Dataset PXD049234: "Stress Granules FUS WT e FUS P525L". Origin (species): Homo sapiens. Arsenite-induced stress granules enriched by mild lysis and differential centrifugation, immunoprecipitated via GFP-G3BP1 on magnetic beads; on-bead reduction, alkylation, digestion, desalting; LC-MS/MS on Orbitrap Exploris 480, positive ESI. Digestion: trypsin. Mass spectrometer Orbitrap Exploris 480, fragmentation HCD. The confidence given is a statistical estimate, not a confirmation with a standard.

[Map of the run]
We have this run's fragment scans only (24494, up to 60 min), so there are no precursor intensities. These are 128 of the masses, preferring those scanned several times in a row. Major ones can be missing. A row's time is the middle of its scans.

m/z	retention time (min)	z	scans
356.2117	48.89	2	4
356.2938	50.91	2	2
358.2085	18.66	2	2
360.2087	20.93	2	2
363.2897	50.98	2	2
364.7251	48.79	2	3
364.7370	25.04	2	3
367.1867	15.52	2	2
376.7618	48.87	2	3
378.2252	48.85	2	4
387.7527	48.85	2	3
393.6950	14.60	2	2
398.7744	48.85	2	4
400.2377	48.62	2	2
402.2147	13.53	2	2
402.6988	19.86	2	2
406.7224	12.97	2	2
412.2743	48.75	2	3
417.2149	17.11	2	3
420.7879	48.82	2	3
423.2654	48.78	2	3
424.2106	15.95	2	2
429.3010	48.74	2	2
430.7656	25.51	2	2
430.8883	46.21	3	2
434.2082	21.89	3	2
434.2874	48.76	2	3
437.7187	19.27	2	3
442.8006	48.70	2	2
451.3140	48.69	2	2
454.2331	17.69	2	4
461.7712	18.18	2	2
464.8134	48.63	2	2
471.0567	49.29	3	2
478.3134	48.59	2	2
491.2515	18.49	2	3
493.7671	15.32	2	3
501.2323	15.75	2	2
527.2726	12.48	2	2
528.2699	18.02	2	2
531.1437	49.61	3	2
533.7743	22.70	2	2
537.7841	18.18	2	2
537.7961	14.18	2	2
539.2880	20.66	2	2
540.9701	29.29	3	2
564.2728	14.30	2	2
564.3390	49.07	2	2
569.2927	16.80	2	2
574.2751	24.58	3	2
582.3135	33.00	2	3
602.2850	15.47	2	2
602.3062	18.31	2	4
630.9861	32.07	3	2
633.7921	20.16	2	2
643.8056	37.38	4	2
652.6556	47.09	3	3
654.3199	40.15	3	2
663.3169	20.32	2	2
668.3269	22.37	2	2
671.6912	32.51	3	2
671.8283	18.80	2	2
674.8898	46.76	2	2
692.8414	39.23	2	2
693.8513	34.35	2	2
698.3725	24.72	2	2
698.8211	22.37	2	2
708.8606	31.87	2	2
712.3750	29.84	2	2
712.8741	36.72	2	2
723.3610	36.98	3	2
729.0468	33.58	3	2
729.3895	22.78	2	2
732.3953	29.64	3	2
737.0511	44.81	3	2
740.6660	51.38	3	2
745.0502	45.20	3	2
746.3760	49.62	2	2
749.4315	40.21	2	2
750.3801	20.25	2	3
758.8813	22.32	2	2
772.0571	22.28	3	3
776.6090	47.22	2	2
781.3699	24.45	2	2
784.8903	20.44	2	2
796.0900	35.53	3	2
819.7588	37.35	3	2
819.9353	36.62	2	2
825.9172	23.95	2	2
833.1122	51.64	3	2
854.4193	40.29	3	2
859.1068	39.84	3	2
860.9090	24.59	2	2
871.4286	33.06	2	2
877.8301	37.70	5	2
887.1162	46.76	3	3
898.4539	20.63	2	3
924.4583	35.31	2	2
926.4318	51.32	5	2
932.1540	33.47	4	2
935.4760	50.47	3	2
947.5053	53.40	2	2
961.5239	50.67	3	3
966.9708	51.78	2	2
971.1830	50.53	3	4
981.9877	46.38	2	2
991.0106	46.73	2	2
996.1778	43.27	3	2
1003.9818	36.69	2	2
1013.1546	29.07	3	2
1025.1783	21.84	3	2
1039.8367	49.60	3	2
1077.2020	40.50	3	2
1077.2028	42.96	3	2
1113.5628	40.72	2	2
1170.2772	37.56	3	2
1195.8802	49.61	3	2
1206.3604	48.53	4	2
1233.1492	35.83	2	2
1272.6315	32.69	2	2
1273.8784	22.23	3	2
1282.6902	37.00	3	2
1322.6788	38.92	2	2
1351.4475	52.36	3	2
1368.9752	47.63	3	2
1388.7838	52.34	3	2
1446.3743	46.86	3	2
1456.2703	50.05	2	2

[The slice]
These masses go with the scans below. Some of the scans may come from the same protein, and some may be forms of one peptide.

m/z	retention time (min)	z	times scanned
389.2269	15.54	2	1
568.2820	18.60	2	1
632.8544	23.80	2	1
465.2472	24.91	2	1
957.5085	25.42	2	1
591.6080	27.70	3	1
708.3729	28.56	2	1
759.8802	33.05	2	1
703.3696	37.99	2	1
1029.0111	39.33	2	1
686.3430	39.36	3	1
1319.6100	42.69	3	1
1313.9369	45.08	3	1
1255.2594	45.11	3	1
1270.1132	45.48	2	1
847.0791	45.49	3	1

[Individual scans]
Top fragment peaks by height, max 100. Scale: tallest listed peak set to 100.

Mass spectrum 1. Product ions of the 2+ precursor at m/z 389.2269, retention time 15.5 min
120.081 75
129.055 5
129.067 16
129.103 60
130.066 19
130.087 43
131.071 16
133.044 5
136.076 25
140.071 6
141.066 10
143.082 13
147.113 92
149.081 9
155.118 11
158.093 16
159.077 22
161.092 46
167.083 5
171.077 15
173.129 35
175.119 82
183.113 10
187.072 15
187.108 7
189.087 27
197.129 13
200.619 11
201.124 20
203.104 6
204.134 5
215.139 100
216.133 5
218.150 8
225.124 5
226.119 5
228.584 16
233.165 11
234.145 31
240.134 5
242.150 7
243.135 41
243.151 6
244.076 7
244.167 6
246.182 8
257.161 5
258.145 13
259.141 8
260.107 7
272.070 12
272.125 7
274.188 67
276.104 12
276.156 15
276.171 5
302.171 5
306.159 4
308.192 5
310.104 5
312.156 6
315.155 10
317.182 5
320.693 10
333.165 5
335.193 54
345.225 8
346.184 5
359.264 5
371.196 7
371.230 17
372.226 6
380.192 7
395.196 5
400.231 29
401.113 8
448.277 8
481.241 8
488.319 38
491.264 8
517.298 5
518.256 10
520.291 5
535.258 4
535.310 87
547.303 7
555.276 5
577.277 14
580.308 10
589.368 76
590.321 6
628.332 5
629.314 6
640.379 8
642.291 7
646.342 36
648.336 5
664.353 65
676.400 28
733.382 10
Peak identities: 175.119 y1+, 488.319 y4+, 589.368 y5+, 676.400 y6+, 189.087 b2+, 158.093 y1-NH3+, 259.141 y2-NH3+, 372.226 y3-NH3+, 171.077 b2-H2O+, 272.125 b3-H2O+, 371.196 b4-H2O+, 161.092 a2+
Top hit: TSTVLTR
Certainty: very likely
Alternative assignments: none

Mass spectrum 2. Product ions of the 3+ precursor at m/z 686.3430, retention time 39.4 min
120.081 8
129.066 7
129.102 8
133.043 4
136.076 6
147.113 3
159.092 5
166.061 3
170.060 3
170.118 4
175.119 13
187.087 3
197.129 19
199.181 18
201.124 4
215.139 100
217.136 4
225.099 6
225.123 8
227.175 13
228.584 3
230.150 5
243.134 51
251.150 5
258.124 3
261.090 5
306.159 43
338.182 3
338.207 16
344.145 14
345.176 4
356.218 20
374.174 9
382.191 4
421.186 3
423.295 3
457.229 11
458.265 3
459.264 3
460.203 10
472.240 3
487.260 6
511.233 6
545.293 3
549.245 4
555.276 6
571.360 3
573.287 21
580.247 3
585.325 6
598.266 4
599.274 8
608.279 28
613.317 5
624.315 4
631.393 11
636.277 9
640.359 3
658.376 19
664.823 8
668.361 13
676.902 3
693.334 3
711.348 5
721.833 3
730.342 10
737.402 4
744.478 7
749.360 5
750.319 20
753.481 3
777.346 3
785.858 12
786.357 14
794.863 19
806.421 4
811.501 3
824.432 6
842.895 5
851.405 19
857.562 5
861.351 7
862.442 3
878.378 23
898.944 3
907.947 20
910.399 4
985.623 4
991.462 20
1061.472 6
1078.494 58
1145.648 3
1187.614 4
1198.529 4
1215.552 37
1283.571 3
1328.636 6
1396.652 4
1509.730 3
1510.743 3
Peak identities: 175.119 y1+, 306.159 y2+, 421.186 y3+, 549.245 y4+, 636.277 y5+, 750.319 y6+, 878.378 y7+, 991.462 y8+, 1078.494 y9+, 1215.552 y10+, 608.279 y10++, 1328.636 y11+, 664.823 y11++, 730.342 y12++, 794.863 y13++, 851.405 y14++, 907.947 y15++, 243.134 b2+, 356.218 b3+, 861.351 y7-NH3+, 1061.472 y9-NH3+, 1198.529 y10-NH3+, 599.274 y10-H2O++, 721.833 y12-NH3++, 785.858 y13-H2O++, 786.357 y13-NH3++, 842.895 y14-NH3++, 898.944 y15-H2O++, 225.123 b2-H2O+, 338.207 b3-H2O+, 215.139 a2+, 199.181 int(IL-CO), 201.124 int(SI), 225.099 int(HS), 227.175 int(IL), 251.150 int(IH), 261.090 int(EM), 338.182 int(IHS), 374.174 int(LEM), 382.191 int(MIH), 487.260 int(LLEM), 511.233 int(EMIH)
Top hit: EILLEMIHSIQNSQDMR
Certainty: near certain
Alternative assignments: none
Source protein: BAG family molecular chaperone regulator 2 (BAG2, O95816)

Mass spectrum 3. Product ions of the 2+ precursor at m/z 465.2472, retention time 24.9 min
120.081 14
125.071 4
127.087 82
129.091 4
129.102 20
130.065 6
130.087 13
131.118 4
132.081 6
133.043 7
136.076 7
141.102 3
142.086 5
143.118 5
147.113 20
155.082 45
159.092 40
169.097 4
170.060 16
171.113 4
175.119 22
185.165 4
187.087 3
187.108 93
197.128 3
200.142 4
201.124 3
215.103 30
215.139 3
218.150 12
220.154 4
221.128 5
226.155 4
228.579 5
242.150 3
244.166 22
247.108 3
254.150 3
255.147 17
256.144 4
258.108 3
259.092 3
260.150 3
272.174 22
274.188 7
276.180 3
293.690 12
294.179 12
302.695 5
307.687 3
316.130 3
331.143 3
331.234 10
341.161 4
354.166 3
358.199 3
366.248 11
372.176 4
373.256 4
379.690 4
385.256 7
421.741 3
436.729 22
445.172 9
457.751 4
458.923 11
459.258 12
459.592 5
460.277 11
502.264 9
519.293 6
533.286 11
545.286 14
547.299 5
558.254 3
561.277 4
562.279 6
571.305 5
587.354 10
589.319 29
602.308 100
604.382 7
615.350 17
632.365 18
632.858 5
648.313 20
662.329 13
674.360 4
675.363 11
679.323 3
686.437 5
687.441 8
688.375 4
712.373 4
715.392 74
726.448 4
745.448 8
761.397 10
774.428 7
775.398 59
Peak identities: 175.119 y1+, 272.174 y2+, 385.256 y3+, 545.286 y4+, 602.308 y5+, 715.392 y6+, 358.199 y6++, 215.103 b2+, 255.147 y2-NH3+, 187.108 a2+, 331.143 int(IGC[+57.0215]), 133.043 imm C(cam)
Top hit: DVIGC[+57.0215]LPR
Certainty: near certain
Alternative assignments: none
Source protein: Arf-GAP with Rho-GAP domain, ANK repeat and PH domain-containing protein 3 (ARAP3, Q8WWN8)

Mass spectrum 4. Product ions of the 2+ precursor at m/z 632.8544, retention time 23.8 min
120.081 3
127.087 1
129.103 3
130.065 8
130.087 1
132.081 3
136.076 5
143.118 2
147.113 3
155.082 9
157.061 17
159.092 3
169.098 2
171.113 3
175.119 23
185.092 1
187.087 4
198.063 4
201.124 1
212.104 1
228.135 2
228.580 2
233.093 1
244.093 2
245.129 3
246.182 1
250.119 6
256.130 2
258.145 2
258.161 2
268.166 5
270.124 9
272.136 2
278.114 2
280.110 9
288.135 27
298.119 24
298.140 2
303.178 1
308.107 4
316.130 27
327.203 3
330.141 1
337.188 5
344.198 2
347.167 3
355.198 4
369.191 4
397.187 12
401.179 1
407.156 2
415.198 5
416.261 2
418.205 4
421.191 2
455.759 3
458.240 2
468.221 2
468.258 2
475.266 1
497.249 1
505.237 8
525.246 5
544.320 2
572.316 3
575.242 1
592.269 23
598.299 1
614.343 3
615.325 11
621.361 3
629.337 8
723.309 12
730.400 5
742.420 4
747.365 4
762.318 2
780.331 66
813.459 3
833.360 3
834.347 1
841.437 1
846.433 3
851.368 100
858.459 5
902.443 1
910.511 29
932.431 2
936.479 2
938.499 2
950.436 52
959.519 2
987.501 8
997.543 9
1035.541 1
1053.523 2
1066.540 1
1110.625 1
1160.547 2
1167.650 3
Peak identities: 175.119 y1+, 572.316 y6+, 629.337 y7+, 742.420 y8+, 813.459 y9+, 910.511 y10+, 455.759 y10++, 997.543 y11+, 1110.625 y12+, 1167.650 y13+, 155.082 b2+, 268.166 b3+, 355.198 b4+, 337.188 b4-H2O+, 127.087 a2+, 327.203 a4+
Top hit: PGLSPALGGPGVSR
Certainty: near certain
Alternative assignments: none
Source protein: Arf-GAP with Rho-GAP domain, ANK repeat and PH domain-containing protein 3 (ARAP3, Q8WWN8)

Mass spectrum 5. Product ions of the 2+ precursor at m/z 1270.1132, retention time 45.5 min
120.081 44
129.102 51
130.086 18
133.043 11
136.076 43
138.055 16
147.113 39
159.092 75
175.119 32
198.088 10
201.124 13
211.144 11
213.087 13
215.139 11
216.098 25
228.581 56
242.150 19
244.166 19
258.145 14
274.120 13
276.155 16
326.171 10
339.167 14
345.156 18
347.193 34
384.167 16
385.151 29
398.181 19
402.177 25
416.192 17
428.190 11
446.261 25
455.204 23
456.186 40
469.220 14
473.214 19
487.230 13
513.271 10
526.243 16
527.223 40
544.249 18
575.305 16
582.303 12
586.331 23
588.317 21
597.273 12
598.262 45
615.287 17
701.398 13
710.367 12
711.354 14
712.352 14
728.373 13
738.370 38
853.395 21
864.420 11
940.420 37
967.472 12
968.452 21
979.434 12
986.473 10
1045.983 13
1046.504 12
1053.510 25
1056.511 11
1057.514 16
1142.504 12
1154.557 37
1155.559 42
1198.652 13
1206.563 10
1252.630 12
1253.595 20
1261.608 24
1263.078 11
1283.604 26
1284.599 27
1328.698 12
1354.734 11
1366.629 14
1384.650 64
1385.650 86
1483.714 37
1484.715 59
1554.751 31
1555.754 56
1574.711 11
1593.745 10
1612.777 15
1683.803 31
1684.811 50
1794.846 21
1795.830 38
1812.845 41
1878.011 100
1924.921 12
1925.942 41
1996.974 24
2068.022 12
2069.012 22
Peak identities: 147.113 y1+, 276.155 y2+, 347.193 y3+, 446.261 y4+, 575.305 y5+, 738.370 y6+, 853.395 y7+, 940.420 y8+, 1053.510 y9+, 1154.557 y10+, 1283.604 y11+, 1384.650 y12+, 1483.714 y13+, 1554.751 y14+, 1683.803 y15+, 1924.921 y17+, 216.098 b2+, 402.177 b3+, 473.214 b4+, 544.249 b5+, 615.287 b6+, 728.373 b7+, 1056.511 b10+, 129.102 y1-H2O+, 130.086 y1-NH3+, 258.145 y2-H2O+, 1366.629 y12-H2O+, 1794.846 y16-NH3+, 198.088 b2-H2O+, 384.167 b3-H2O+, 385.151 b3-NH3+, 455.204 b4-H2O+, 456.186 b4-NH3+, 526.243 b5-H2O+, 527.223 b5-NH3+, 597.273 b6-H2O+, 598.262 b6-NH3+, 710.367 b7-H2O+, 711.354 b7-NH3+, 967.472 b9-H2O+, 968.452 b9-NH3+, 1261.608 parent-NH3++, 201.124 int(VT), 215.139 int(TL), 242.150 int(LQ), 274.120 int(SW), 345.156 int(SWA), 416.192 int(SWAA), 136.076 imm Y, 159.092 imm W, 1155.559 y10+ iso1, 1284.599 y11+ iso1, 1385.650 y12+ iso1, 1484.715 y13+ iso1, 1555.754 y14+ iso1, 1684.811 y15+ iso1
Top hit: QSWAAALQEAVTETLSDYEVAEK
Certainty: near certain
Alternative assignments: none
Source protein: Arf-GAP with Rho-GAP domain, ANK repeat and PH domain-containing protein 3 (ARAP3, Q8WWN8)

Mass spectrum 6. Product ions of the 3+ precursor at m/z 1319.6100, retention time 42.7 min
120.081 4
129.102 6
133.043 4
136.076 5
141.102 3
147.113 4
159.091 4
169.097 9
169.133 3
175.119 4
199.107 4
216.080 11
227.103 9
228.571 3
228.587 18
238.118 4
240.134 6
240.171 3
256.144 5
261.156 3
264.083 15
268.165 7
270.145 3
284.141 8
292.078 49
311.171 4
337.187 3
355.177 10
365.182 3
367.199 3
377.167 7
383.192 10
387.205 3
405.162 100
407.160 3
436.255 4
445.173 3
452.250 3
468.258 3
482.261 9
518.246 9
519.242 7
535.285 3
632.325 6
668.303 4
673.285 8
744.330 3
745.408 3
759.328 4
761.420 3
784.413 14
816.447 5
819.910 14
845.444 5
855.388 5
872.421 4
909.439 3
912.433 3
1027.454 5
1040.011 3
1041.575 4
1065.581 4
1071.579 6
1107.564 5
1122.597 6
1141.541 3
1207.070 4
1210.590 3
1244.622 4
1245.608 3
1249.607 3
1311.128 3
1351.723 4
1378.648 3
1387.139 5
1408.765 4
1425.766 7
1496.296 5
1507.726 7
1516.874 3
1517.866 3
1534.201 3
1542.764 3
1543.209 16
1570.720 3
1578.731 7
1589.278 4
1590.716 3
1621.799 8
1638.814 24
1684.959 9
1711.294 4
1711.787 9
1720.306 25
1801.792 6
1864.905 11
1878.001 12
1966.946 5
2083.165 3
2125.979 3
Peak identities: 147.113 y1+, 261.156 y2+, 519.242 y4+, 632.325 y5+, 745.408 y6+, 816.447 y7+, 1107.564 y9+, 1244.622 y10+, 1638.814 y14+, 819.910 y14++, 1864.905 y16+, 2125.979 y18+, 1207.070 y21++, 1543.209 y27++, 1578.731 y28++, 1720.306 y30++, 292.078 b2+, 405.162 b3+, 518.246 b4+, 872.421 b7+, 129.102 y1-H2O+, 1621.799 y14-NH3+, 1534.201 y27-H2O++, 1711.787 y30-NH3++, 1711.294 b30-NH3++, 133.043 a1+, 264.083 a2+, 377.167 a3+, 141.102 int(AP-CO), 169.097 int(AP), 199.107 int(PT), 227.103 int(PE), 256.144 int(PW-CO), 270.145 int(APT), 284.141 int(PW), 355.177 int(PWA), 445.173 int(PTDM), 468.258 int(LPWA), 668.303 int(PWAPTD), 673.285 int(PTDMLD), 136.076 imm Y, 159.091 imm W
Top hit: C[+57.0215]MLLPWAPTDMLDLSSC[+57.0215]TPEPPAEHYQAILEENK
Certainty: near certain
Alternative assignments: none
Source protein: Tubulin--tyrosine ligase-like protein 12 (TTLL12, Q14166)

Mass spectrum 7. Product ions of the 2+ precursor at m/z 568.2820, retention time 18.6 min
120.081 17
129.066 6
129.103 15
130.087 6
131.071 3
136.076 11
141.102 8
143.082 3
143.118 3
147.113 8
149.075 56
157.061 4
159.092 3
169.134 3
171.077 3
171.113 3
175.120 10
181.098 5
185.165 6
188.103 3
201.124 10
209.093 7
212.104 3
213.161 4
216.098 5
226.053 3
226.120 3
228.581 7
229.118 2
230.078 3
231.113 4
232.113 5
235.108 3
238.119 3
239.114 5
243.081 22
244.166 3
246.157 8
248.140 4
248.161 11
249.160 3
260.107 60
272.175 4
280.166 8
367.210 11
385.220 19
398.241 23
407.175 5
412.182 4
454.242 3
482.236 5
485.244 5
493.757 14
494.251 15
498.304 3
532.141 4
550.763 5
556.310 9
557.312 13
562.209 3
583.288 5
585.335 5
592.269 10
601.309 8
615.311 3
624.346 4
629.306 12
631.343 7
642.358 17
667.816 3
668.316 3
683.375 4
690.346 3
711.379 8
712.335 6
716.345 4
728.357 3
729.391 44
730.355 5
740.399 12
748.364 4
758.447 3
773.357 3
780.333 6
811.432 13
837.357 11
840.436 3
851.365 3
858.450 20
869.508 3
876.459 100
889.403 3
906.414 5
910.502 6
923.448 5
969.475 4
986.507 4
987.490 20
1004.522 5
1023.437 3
Peak identities: 147.113 y1+, 248.161 y2+, 385.220 y3+, 498.304 y4+, 585.335 y5+, 642.358 y6+, 729.391 y7+, 876.459 y8+, 1004.522 y9+, 260.107 b2+, 407.175 b3+, 129.103 y1-H2O+, 130.087 y1-NH3+, 367.210 y3-H2O+, 624.346 y6-H2O+, 711.379 y7-H2O+, 858.450 y8-H2O+, 986.507 y9-H2O+, 987.490 y9-NH3+, 493.757 y9-H2O++, 494.251 y9-NH3++, 243.081 b2-NH3+, 232.113 a2+, 201.124 int(SL), 235.108 int(FS), 239.114 int(HT), 120.081 imm F
Top hit: MQFSGSLHTK
Certainty: near certain
Alternative assignments: none
Source protein: Regulator of nonsense transcripts 1 (UPF1, Q92900)

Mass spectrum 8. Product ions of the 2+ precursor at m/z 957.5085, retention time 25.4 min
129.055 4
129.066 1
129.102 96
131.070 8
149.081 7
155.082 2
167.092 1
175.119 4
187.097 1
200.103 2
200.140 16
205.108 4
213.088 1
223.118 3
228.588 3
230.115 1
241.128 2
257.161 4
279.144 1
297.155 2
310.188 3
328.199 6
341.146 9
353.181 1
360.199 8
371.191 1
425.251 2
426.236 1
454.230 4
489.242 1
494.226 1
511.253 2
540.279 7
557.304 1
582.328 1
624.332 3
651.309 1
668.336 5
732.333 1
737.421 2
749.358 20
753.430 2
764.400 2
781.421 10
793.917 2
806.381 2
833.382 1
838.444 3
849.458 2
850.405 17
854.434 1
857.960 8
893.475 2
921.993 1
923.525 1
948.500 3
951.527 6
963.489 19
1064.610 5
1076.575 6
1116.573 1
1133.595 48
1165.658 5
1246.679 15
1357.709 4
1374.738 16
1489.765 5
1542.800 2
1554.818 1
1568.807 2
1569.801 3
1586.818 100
Peak identities: 175.119 y1+, 360.199 y3+, 489.242 y4+, 749.358 y6+, 850.405 y7+, 963.489 y8+, 1076.575 y9+, 1133.595 y10+, 1246.679 y11+, 1374.738 y12+, 1489.765 y13+, 1586.818 y14+, 793.917 y14++, 857.960 y15++, 893.475 y16++, 921.993 y17++, 129.066 b2+, 200.103 b3+, 328.199 b4+, 425.251 b5+, 540.279 b6+, 668.336 b7+, 781.421 b8+, 838.444 b9+, 951.527 b10+, 1064.610 b11+, 1165.658 b12+, 1554.818 b15+, 732.333 y6-NH3+, 833.382 y7-NH3+, 1116.573 y10-NH3+, 1357.709 y12-NH3+, 1568.807 y14-H2O+, 1569.801 y14-NH3+, 310.188 b4-H2O+, 651.309 b7-NH3+, 764.400 b8-NH3+, 753.430 a8+, 948.500 parent-H2O++, 200.140 int(AK), 213.088 int(PD), 257.161 int(GAK), 341.146 int(PDQ), 454.230 int(PDQI), 511.253 int(PDQIG), 624.332 int(PDQIGI)
Top hit: AGAKPDQIGIITPYEGQR
Certainty: near certain
Alternative assignments: none
Source protein: Regulator of nonsense transcripts 1 (UPF1, Q92900)

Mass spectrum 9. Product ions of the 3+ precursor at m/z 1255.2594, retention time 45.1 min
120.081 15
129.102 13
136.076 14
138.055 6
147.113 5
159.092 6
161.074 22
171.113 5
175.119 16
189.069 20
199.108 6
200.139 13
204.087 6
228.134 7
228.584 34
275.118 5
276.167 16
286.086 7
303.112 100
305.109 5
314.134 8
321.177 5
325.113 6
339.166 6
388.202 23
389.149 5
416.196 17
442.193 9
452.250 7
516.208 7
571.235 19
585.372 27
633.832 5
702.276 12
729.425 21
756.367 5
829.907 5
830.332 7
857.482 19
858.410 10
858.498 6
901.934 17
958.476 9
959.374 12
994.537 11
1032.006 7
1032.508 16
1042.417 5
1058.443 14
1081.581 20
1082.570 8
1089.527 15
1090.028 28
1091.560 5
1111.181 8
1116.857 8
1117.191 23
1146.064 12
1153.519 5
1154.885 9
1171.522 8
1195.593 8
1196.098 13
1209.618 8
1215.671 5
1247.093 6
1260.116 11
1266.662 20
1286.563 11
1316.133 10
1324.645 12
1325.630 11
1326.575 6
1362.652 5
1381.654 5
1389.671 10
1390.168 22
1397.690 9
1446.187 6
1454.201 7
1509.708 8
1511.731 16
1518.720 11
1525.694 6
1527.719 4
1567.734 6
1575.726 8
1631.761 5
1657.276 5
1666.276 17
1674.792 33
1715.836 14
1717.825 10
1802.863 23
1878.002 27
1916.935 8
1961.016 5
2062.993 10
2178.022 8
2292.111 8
Peak identities: 175.119 y1+, 276.167 y2+, 585.372 y5+, 729.425 y7+, 857.482 y8+, 994.537 y9+, 1081.581 y10+, 1209.618 y11+, 1266.662 y12+, 633.832 y12++, 1397.690 y13+, 1511.731 y14+, 756.367 y14++, 829.907 y15++, 1715.836 y16+, 858.410 y16++, 1802.863 y17+, 901.934 y17++, 958.476 y18++, 2062.993 y19+, 1032.006 y19++, 2178.022 y20+, 1089.527 y20++, 1146.064 y21++, 1195.593 y22++, 1260.116 y23++, 1389.671 y25++, 1454.201 y26++, 1575.726 y28++, 1674.792 y30++, 189.069 b2+, 303.112 b3+, 416.196 b4+, 1509.708 y27-NH3++, 1666.276 y30-NH3++, 286.086 b3-NH3+, 161.074 a2+, 275.118 a3+, 388.202 a4+, 171.113 int(PT-CO), 199.108 int(PT), 200.139 int(NL-CO), 228.134 int(NL), 314.134 int(PTD), 389.149 int(QEM), 442.193 int(PTDQ), 571.235 int(PTDQE), 702.276 int(PTDQEM), 120.081 imm F, 1032.508 y19++ iso1, 1090.028 y20++ iso1, 1196.098 y22++ iso1, 1390.168 y25++ iso1
Top hit: GMNLPTDQEMQEVIDFLSGFNMGQSHQGSPLVTR
Certainty: near certain
Alternative assignments: none
Source protein: Granule associated Rac and RHOG effector protein 1 (GARRE1, O15063)

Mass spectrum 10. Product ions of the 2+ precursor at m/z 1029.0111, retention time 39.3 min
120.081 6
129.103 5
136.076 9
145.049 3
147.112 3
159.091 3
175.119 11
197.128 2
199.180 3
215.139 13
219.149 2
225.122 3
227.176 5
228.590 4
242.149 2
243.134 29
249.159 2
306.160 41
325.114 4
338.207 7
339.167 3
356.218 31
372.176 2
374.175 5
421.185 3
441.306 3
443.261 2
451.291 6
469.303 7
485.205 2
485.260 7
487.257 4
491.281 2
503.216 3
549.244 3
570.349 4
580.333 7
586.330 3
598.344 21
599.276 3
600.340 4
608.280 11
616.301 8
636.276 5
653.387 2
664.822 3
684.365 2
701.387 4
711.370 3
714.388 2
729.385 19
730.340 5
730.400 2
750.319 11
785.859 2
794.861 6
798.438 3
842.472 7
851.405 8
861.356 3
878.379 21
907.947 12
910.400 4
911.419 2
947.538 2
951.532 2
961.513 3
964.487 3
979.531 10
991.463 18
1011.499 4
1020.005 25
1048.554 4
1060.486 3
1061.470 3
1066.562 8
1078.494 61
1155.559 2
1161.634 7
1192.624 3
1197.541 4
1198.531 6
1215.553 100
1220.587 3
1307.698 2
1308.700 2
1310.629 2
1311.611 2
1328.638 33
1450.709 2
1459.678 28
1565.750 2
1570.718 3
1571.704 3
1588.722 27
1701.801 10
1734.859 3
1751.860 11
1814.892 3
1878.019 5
The same neutral mass as scan 2, at another charge and at about the same time. Shared peaks include that scan's y10+, y10++, y11+, y11++, y12++, y13++, y14++ and y15++.
Peak identities: 175.119 y1+, 306.160 y2+, 421.185 y3+, 549.244 y4+, 636.276 y5+, 750.319 y6+, 878.379 y7+, 991.463 y8+, 1078.494 y9+, 1215.553 y10+, 608.280 y10++, 1328.638 y11+, 664.822 y11++, 1459.678 y12+, 730.340 y12++, 1588.722 y13+, 794.861 y13++, 1701.801 y14+, 851.405 y14++, 1814.892 y15+, 907.947 y15++, 964.487 y16++, 243.134 b2+, 356.218 b3+, 469.303 b4+, 598.344 b5+, 729.385 b6+, 842.472 b7+, 979.531 b8+, 1066.562 b9+, 1307.698 b11+, 711.370 b12++, 1751.860 b15+, 861.356 y7-NH3+, 1060.486 y9-H2O+, 1061.470 y9-NH3+, 1197.541 y10-H2O+, 1198.531 y10-NH3+, 599.276 y10-H2O++, 1310.629 y11-H2O+, 1311.611 y11-NH3+, 1570.718 y13-H2O+, 1571.704 y13-NH3+, 785.859 y13-H2O++, 225.122 b2-H2O+, 338.207 b3-H2O+, 451.291 b4-H2O+, 580.333 b5-H2O+, 961.513 b8-H2O+, 1048.554 b9-H2O+, 1161.634 b10-H2O+, 215.139 a2+, 441.306 a4+, 570.349 a5+, 701.387 a6+, 951.532 a8+, 1020.005 parent-H2O++, 199.180 int(IL-CO), 227.176 int(IL), 242.149 int(IQ), 374.175 int(LEM), 487.257 int(LLEM), 1308.700 b11+ iso1
Top hit: EILLEMIHSIQNSQDMR
Certainty: near certain
Alternative assignments: none
Source protein: BAG family molecular chaperone regulator 2 (BAG2, O95816)

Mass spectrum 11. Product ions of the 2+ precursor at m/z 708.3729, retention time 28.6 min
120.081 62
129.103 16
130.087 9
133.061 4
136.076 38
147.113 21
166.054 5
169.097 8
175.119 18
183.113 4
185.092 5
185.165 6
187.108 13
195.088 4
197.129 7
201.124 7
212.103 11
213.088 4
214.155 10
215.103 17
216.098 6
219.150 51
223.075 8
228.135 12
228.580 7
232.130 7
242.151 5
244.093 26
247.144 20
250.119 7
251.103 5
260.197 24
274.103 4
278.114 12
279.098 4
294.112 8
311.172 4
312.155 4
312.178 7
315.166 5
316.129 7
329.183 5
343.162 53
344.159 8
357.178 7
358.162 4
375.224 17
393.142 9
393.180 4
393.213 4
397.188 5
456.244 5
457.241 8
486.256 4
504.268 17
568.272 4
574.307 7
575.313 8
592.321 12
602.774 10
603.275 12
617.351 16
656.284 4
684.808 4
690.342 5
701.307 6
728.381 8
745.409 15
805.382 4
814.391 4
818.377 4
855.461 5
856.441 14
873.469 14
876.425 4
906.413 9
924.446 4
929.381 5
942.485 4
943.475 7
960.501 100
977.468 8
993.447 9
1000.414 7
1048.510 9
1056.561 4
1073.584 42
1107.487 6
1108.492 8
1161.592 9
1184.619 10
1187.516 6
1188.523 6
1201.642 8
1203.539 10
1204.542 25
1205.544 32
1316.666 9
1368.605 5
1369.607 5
Peak identities: 147.113 y1+, 260.197 y2+, 375.224 y3+, 504.268 y4+, 617.351 y5+, 745.409 y6+, 873.469 y7+, 960.501 y8+, 1073.584 y9+, 1201.642 y10+, 1316.666 y11+, 215.103 b2+, 343.162 b3+, 456.244 b4+, 129.103 y1-H2O+, 130.087 y1-NH3+, 486.256 y4-H2O+, 728.381 y6-NH3+, 855.461 y7-H2O+, 856.441 y7-NH3+, 942.485 y8-H2O+, 943.475 y8-NH3+, 1056.561 y9-NH3+, 1184.619 y10-NH3+, 592.321 y10-H2O++, 187.108 a2+, 315.166 a3+, 311.172 int(QLS-H2O), 329.183 int(QLS), 344.159 int(SQQ), 357.178 int(DQL), 358.162 int(LED), 457.241 int(QLSQ)
Top hit: VDQLSQQLEDLK
Certainty: near certain
Alternative assignments: none
Source protein: Apoptosis-stimulating of p53 protein 1 (PPP1R13B, Q96KQ4)
Another precursor seems to contribute: GHSTC[+57.0215]LSEGALSPDGTVLATASHDGYVK (4+), giving 195.088 b2+, 656.284 b6+, 805.382 y7+, 876.425 y8+, 929.381 b9+, 977.468 y9+, 1000.414 b10+, 1048.510 y10+, 1161.592 y11+

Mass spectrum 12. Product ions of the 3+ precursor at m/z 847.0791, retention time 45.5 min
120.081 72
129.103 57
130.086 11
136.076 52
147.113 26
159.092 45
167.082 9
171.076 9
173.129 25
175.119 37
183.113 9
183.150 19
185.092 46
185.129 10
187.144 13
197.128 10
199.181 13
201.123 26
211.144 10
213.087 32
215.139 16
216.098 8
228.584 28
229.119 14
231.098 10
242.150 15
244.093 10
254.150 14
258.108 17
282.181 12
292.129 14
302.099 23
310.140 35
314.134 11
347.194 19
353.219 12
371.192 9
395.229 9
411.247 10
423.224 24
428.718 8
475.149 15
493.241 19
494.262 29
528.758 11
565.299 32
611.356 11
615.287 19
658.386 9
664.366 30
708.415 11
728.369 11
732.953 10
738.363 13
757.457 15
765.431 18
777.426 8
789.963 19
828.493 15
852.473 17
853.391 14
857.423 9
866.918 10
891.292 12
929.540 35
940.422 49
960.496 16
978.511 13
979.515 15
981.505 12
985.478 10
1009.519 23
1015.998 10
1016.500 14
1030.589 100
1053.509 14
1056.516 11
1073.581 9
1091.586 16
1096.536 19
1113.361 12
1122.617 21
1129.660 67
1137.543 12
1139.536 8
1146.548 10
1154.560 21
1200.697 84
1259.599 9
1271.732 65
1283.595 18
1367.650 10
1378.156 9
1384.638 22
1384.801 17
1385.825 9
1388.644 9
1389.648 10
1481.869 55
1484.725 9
Same neutral mass as scan 5, at another charge and at about the same time. The peaks in common include that scan's y3+, y6+, y7+, y8+, y9+, y10+, y11+ and y12+.
Peak identities: 147.113 y1+, 347.194 y3+, 738.363 y6+, 853.391 y7+, 940.422 y8+, 1053.509 y9+, 1154.560 y10+, 1283.595 y11+, 1384.638 y12+, 216.098 b2+, 615.287 b6+, 728.369 b7+, 985.478 b9+, 1056.516 b10+, 129.103 y1-H2O+, 130.086 y1-NH3+, 1137.543 y10-NH3+, 1367.650 b13-H2O+, 136.076 imm Y, 159.092 imm W
Top hit: QSWAAALQEAVTETLSDYEVAEK
Certainty: near certain
Alternative assignments: none
Source protein: Arf-GAP with Rho-GAP domain, ANK repeat and PH domain-containing protein 3 (ARAP3, Q8WWN8)

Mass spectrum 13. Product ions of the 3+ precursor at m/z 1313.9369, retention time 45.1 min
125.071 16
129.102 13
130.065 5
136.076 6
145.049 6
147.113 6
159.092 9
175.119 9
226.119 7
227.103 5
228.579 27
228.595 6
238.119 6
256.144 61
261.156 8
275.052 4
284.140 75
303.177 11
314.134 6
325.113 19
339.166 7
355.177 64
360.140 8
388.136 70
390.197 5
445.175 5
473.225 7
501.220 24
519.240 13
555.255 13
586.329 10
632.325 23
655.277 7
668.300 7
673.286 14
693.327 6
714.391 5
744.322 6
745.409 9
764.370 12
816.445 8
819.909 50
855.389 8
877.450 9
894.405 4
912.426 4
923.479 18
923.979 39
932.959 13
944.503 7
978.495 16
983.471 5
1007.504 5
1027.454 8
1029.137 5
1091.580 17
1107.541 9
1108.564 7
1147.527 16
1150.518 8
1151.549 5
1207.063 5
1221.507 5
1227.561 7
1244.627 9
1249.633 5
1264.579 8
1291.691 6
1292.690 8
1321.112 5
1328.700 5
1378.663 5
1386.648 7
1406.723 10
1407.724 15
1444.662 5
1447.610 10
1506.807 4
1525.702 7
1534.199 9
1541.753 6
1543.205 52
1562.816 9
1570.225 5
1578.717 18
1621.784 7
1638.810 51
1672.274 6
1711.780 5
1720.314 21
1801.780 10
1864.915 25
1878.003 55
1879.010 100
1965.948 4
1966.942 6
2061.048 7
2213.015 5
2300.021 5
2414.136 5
Against scan 6, this peptide measures about 17.02 Da lighter. Recurring here: that scan's y10+, y14+, y14++, y16+, y21++, y27++, y28++ and y30++. Moved by the same mass: scan 6's b2+ to 275.052, b3+ to 388.136, b4+ to 501.220, b7+ to 855.389.
Peak identities: 147.113 y1+, 261.156 y2+, 390.197 y3+, 519.240 y4+, 632.325 y5+, 745.409 y6+, 816.445 y7+, 944.503 y8+, 1244.627 y10+, 1541.753 y13+, 1638.810 y14+, 819.909 y14++, 1864.915 y16+, 932.959 y16++, 1965.948 y17+, 983.471 y17++, 2213.015 y19+, 2300.021 y20+, 1150.518 y20++, 1207.063 y21++, 1264.579 y22++, 1321.112 y23++, 1386.648 y24++, 1543.205 y27++, 1578.717 y28++, 1720.314 y30++, 275.052 b2+, 388.136 b3+, 501.220 b4+, 855.389 b7+, 129.102 y1-H2O+, 1621.784 y14-NH3+, 1534.199 y27-H2O++, 1570.225 y28-NH3++, 1711.780 y30-NH3++, 360.140 a3+, 473.225 a4+, 314.134 int(PTD), 355.177 int(PWA), 445.175 int(PTDM), 668.300 int(PWAPTD), 673.286 int(PTDMLD), 136.076 imm Y, 159.092 imm W, 1966.942 y17+ iso1
Top hit: C[+39.9949]MLLPWAPTDMLDLSSC[+57.0215]TPEPPAEHYQAILEENK
Certainty: likely
Alternative assignments: none
Source protein: Tubulin--tyrosine ligase-like protein 12 (TTLL12, Q14166), if the peptide is right

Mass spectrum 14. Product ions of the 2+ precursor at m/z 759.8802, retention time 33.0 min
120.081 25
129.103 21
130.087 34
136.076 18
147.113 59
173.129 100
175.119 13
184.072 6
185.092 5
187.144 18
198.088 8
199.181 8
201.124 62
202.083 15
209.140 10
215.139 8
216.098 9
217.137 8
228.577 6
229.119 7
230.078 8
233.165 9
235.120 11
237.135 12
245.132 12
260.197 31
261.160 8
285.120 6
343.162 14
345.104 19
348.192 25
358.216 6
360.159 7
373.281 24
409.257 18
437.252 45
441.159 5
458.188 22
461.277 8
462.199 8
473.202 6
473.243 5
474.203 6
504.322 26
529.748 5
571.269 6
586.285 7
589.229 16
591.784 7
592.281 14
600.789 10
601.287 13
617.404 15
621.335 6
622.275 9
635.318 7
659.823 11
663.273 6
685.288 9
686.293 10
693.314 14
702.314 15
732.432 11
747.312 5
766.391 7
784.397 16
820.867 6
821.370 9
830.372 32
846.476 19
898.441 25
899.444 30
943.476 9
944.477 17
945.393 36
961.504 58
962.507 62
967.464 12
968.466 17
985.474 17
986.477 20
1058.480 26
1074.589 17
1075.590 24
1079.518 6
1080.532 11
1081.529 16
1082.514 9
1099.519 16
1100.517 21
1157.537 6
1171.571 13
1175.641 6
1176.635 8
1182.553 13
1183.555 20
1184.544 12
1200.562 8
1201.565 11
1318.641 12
Peak identities: 175.119 y1+, 622.275 y4+, 693.314 y5+, 830.372 y6+, 945.393 y7+, 473.202 y7++, 1058.480 y8+, 529.748 y8++, 1171.571 y9+, 586.285 y9++, 1318.641 y10+, 659.823 y10++, 201.124 b2+, 348.192 b3+, 461.277 b4+, 173.129 a2+, 120.081 imm F
Top hit: SIFLIDHAWTC[+57.0215]R
Certainty: near certain
Alternative assignments: none
Source protein: Tubulin--tyrosine ligase-like protein 12 (TTLL12, Q14166)

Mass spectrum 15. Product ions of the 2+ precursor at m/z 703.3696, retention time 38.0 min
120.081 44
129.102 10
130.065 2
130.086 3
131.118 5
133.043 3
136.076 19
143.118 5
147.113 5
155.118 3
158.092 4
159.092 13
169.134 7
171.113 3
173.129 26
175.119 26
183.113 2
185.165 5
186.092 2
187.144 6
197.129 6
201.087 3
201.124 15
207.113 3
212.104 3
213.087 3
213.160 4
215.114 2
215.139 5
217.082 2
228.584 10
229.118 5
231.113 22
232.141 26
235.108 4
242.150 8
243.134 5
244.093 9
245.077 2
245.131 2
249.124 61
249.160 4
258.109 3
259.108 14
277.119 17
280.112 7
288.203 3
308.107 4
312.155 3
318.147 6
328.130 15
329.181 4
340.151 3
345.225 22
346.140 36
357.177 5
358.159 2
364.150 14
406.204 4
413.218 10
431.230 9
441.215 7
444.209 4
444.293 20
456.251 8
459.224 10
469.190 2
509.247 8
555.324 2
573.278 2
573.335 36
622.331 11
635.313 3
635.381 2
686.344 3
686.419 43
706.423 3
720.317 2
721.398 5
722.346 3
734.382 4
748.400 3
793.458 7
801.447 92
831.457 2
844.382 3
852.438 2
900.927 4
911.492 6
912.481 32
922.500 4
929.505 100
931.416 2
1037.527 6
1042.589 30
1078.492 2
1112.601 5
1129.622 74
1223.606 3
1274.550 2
Peak identities: 175.119 y1+, 232.141 y2+, 345.225 y3+, 444.293 y4+, 573.335 y5+, 686.419 y6+, 801.447 y7+, 929.505 y8+, 1042.589 y9+, 1129.622 y10+, 277.119 b2+, 364.150 b3+, 720.317 b6+, 158.092 y1-NH3+, 215.114 y2-NH3+, 555.324 y5-H2O+, 911.492 y8-H2O+, 912.481 y8-NH3+, 456.251 y8-H2O++, 1112.601 y10-NH3+, 259.108 b2-H2O+, 346.140 b3-H2O+, 459.224 b4-H2O+, 249.124 a2+, 143.118 int(LG-CO), 171.113 int(LG), 173.129 int(SL-CO), 183.113 int(SL-H2O), 185.165 int(VL-CO), 201.124 int(SL), 207.113 int(FS-CO), 213.160 int(VL), 215.139 int(IE-CO), 229.118 int(DI), 235.108 int(FS), 242.150 int(LQ), 243.134 int(IE), 244.093 int(QD), 329.181 int(SLQ), 340.151 int(DIE-H2O), 357.177 int(LQD), 358.159 int(DIE), 444.209 int(SLQD), 120.081 imm F
Top hit: EFSLQDIEVLGR
Certainty: near certain
Alternative assignments: none
Source protein: Granule associated Rac and RHOG effector protein 1 (GARRE1, O15063)

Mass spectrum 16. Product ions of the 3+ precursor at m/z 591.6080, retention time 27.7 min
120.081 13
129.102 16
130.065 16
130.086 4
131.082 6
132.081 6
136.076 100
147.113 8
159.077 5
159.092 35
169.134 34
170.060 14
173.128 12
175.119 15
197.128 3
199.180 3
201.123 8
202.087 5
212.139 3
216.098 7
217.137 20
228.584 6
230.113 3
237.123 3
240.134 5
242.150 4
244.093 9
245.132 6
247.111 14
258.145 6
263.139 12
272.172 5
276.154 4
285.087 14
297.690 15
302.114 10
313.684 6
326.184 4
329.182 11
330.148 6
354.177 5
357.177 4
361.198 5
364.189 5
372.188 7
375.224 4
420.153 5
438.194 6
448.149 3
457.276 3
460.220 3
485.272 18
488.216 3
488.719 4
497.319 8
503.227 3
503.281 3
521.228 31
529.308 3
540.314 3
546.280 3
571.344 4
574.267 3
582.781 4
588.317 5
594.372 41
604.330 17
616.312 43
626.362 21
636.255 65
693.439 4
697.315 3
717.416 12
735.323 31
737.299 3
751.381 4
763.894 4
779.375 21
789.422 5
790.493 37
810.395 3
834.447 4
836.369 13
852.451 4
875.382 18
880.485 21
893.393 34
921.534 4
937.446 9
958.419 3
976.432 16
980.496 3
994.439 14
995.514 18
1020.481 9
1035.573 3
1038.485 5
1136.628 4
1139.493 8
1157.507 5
Peak identities: 175.119 y1+, 361.198 y2+, 521.228 y3+, 636.255 y4+, 735.323 y5+, 836.369 y6+, 893.393 y7+, 994.439 y8+, 1157.507 y9+, 372.188 b4+, 485.272 b5+, 616.312 b6+, 779.375 b7+, 937.446 b9+, 1038.485 b10+, 875.382 y7-H2O+, 438.194 y7-H2O++, 976.432 y8-H2O+, 488.719 y8-H2O++, 1139.493 y9-H2O+, 240.134 b3-NH3+, 120.081 b3-H2O++, 354.177 b4-H2O+, 460.220 b9-H2O++, 1020.481 b10-H2O+, 457.276 a5+, 588.317 a6+, 751.381 a7+, 131.082 int(TG-CO), 159.077 int(TG), 173.128 int(TV-CO), 201.123 int(TV), 217.137 int(IM-CO), 244.093 int(GAD), 245.132 int(IM), 258.145 int(GTV), 357.177 int(GADI), 136.076 imm Y, 159.092 imm W
Top hit: KGADIMYTGTVDC[+57.0215]WR
Certainty: near certain
Alternative assignments: none
Source protein: ADP/ATP translocase 3 (SLC25A6, P12236) (or a close relative)

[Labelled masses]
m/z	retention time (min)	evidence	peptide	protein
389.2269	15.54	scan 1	TSTVLTR	-
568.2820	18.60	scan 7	MQFSGSLHTK	UPF1
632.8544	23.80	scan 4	PGLSPALGGPGVSR	ARAP3
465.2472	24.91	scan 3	DVIGC[+57.0215]LPR	ARAP3
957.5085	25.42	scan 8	AGAKPDQIGIITPYEGQR	UPF1
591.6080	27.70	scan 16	KGADIMYTGTVDC[+57.0215]WR	SLC25A6 (or a close relative)
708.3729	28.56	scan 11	VDQLSQQLEDLK	PPP1R13B
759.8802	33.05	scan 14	SIFLIDHAWTC[+57.0215]R	TTLL12
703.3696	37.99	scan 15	EFSLQDIEVLGR	GARRE1
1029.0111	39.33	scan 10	EILLEMIHSIQNSQDMR	BAG2
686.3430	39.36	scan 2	EILLEMIHSIQNSQDMR	BAG2
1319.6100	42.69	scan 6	C[+57.0215]MLLPWAPTDMLDLSSC[+57.0215]TPEPPAEHYQAILEENK	TTLL12
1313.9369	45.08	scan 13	C[+39.9949]MLLPWAPTDMLDLSSC[+57.0215]TPEPPAEHYQAILEENK (uncertain)	TTLL12, if the peptide is right
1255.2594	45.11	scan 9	GMNLPTDQEMQEVIDFLSGFNMGQSHQGSPLVTR	GARRE1
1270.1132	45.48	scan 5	QSWAAALQEAVTETLSDYEVAEK	ARAP3
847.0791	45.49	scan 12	QSWAAALQEAVTETLSDYEVAEK	ARAP3

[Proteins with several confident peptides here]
- Scans 3, 4, 5 and 12: 3 peptides of Arf-GAP with Rho-GAP domain, ANK repeat and PH domain-containing protein 3 (ARAP3, Q8WWN8). These scans cover residues 114-127, 472-494 and 1018-1025 of its 1544 residues.
- Scans 6 and 14: 2 peptides of Tubulin--tyrosine ligase-like protein 12 (TTLL12, Q14166). These scans cover residues 116-127 and 254-287 of its 644 residues. Scan 13 may belong here too.
- Scans 7 and 8: 2 peptides of Regulator of nonsense transcripts 1 (UPF1, Q92900). These scans cover residues 794-811 and 818-827 of its 1129 residues.
- Scans 9 and 15: 2 peptides of Granule associated Rac and RHOG effector protein 1 (GARRE1, O15063). These scans cover residues 158-169 and 637-670 of its 1070 residues.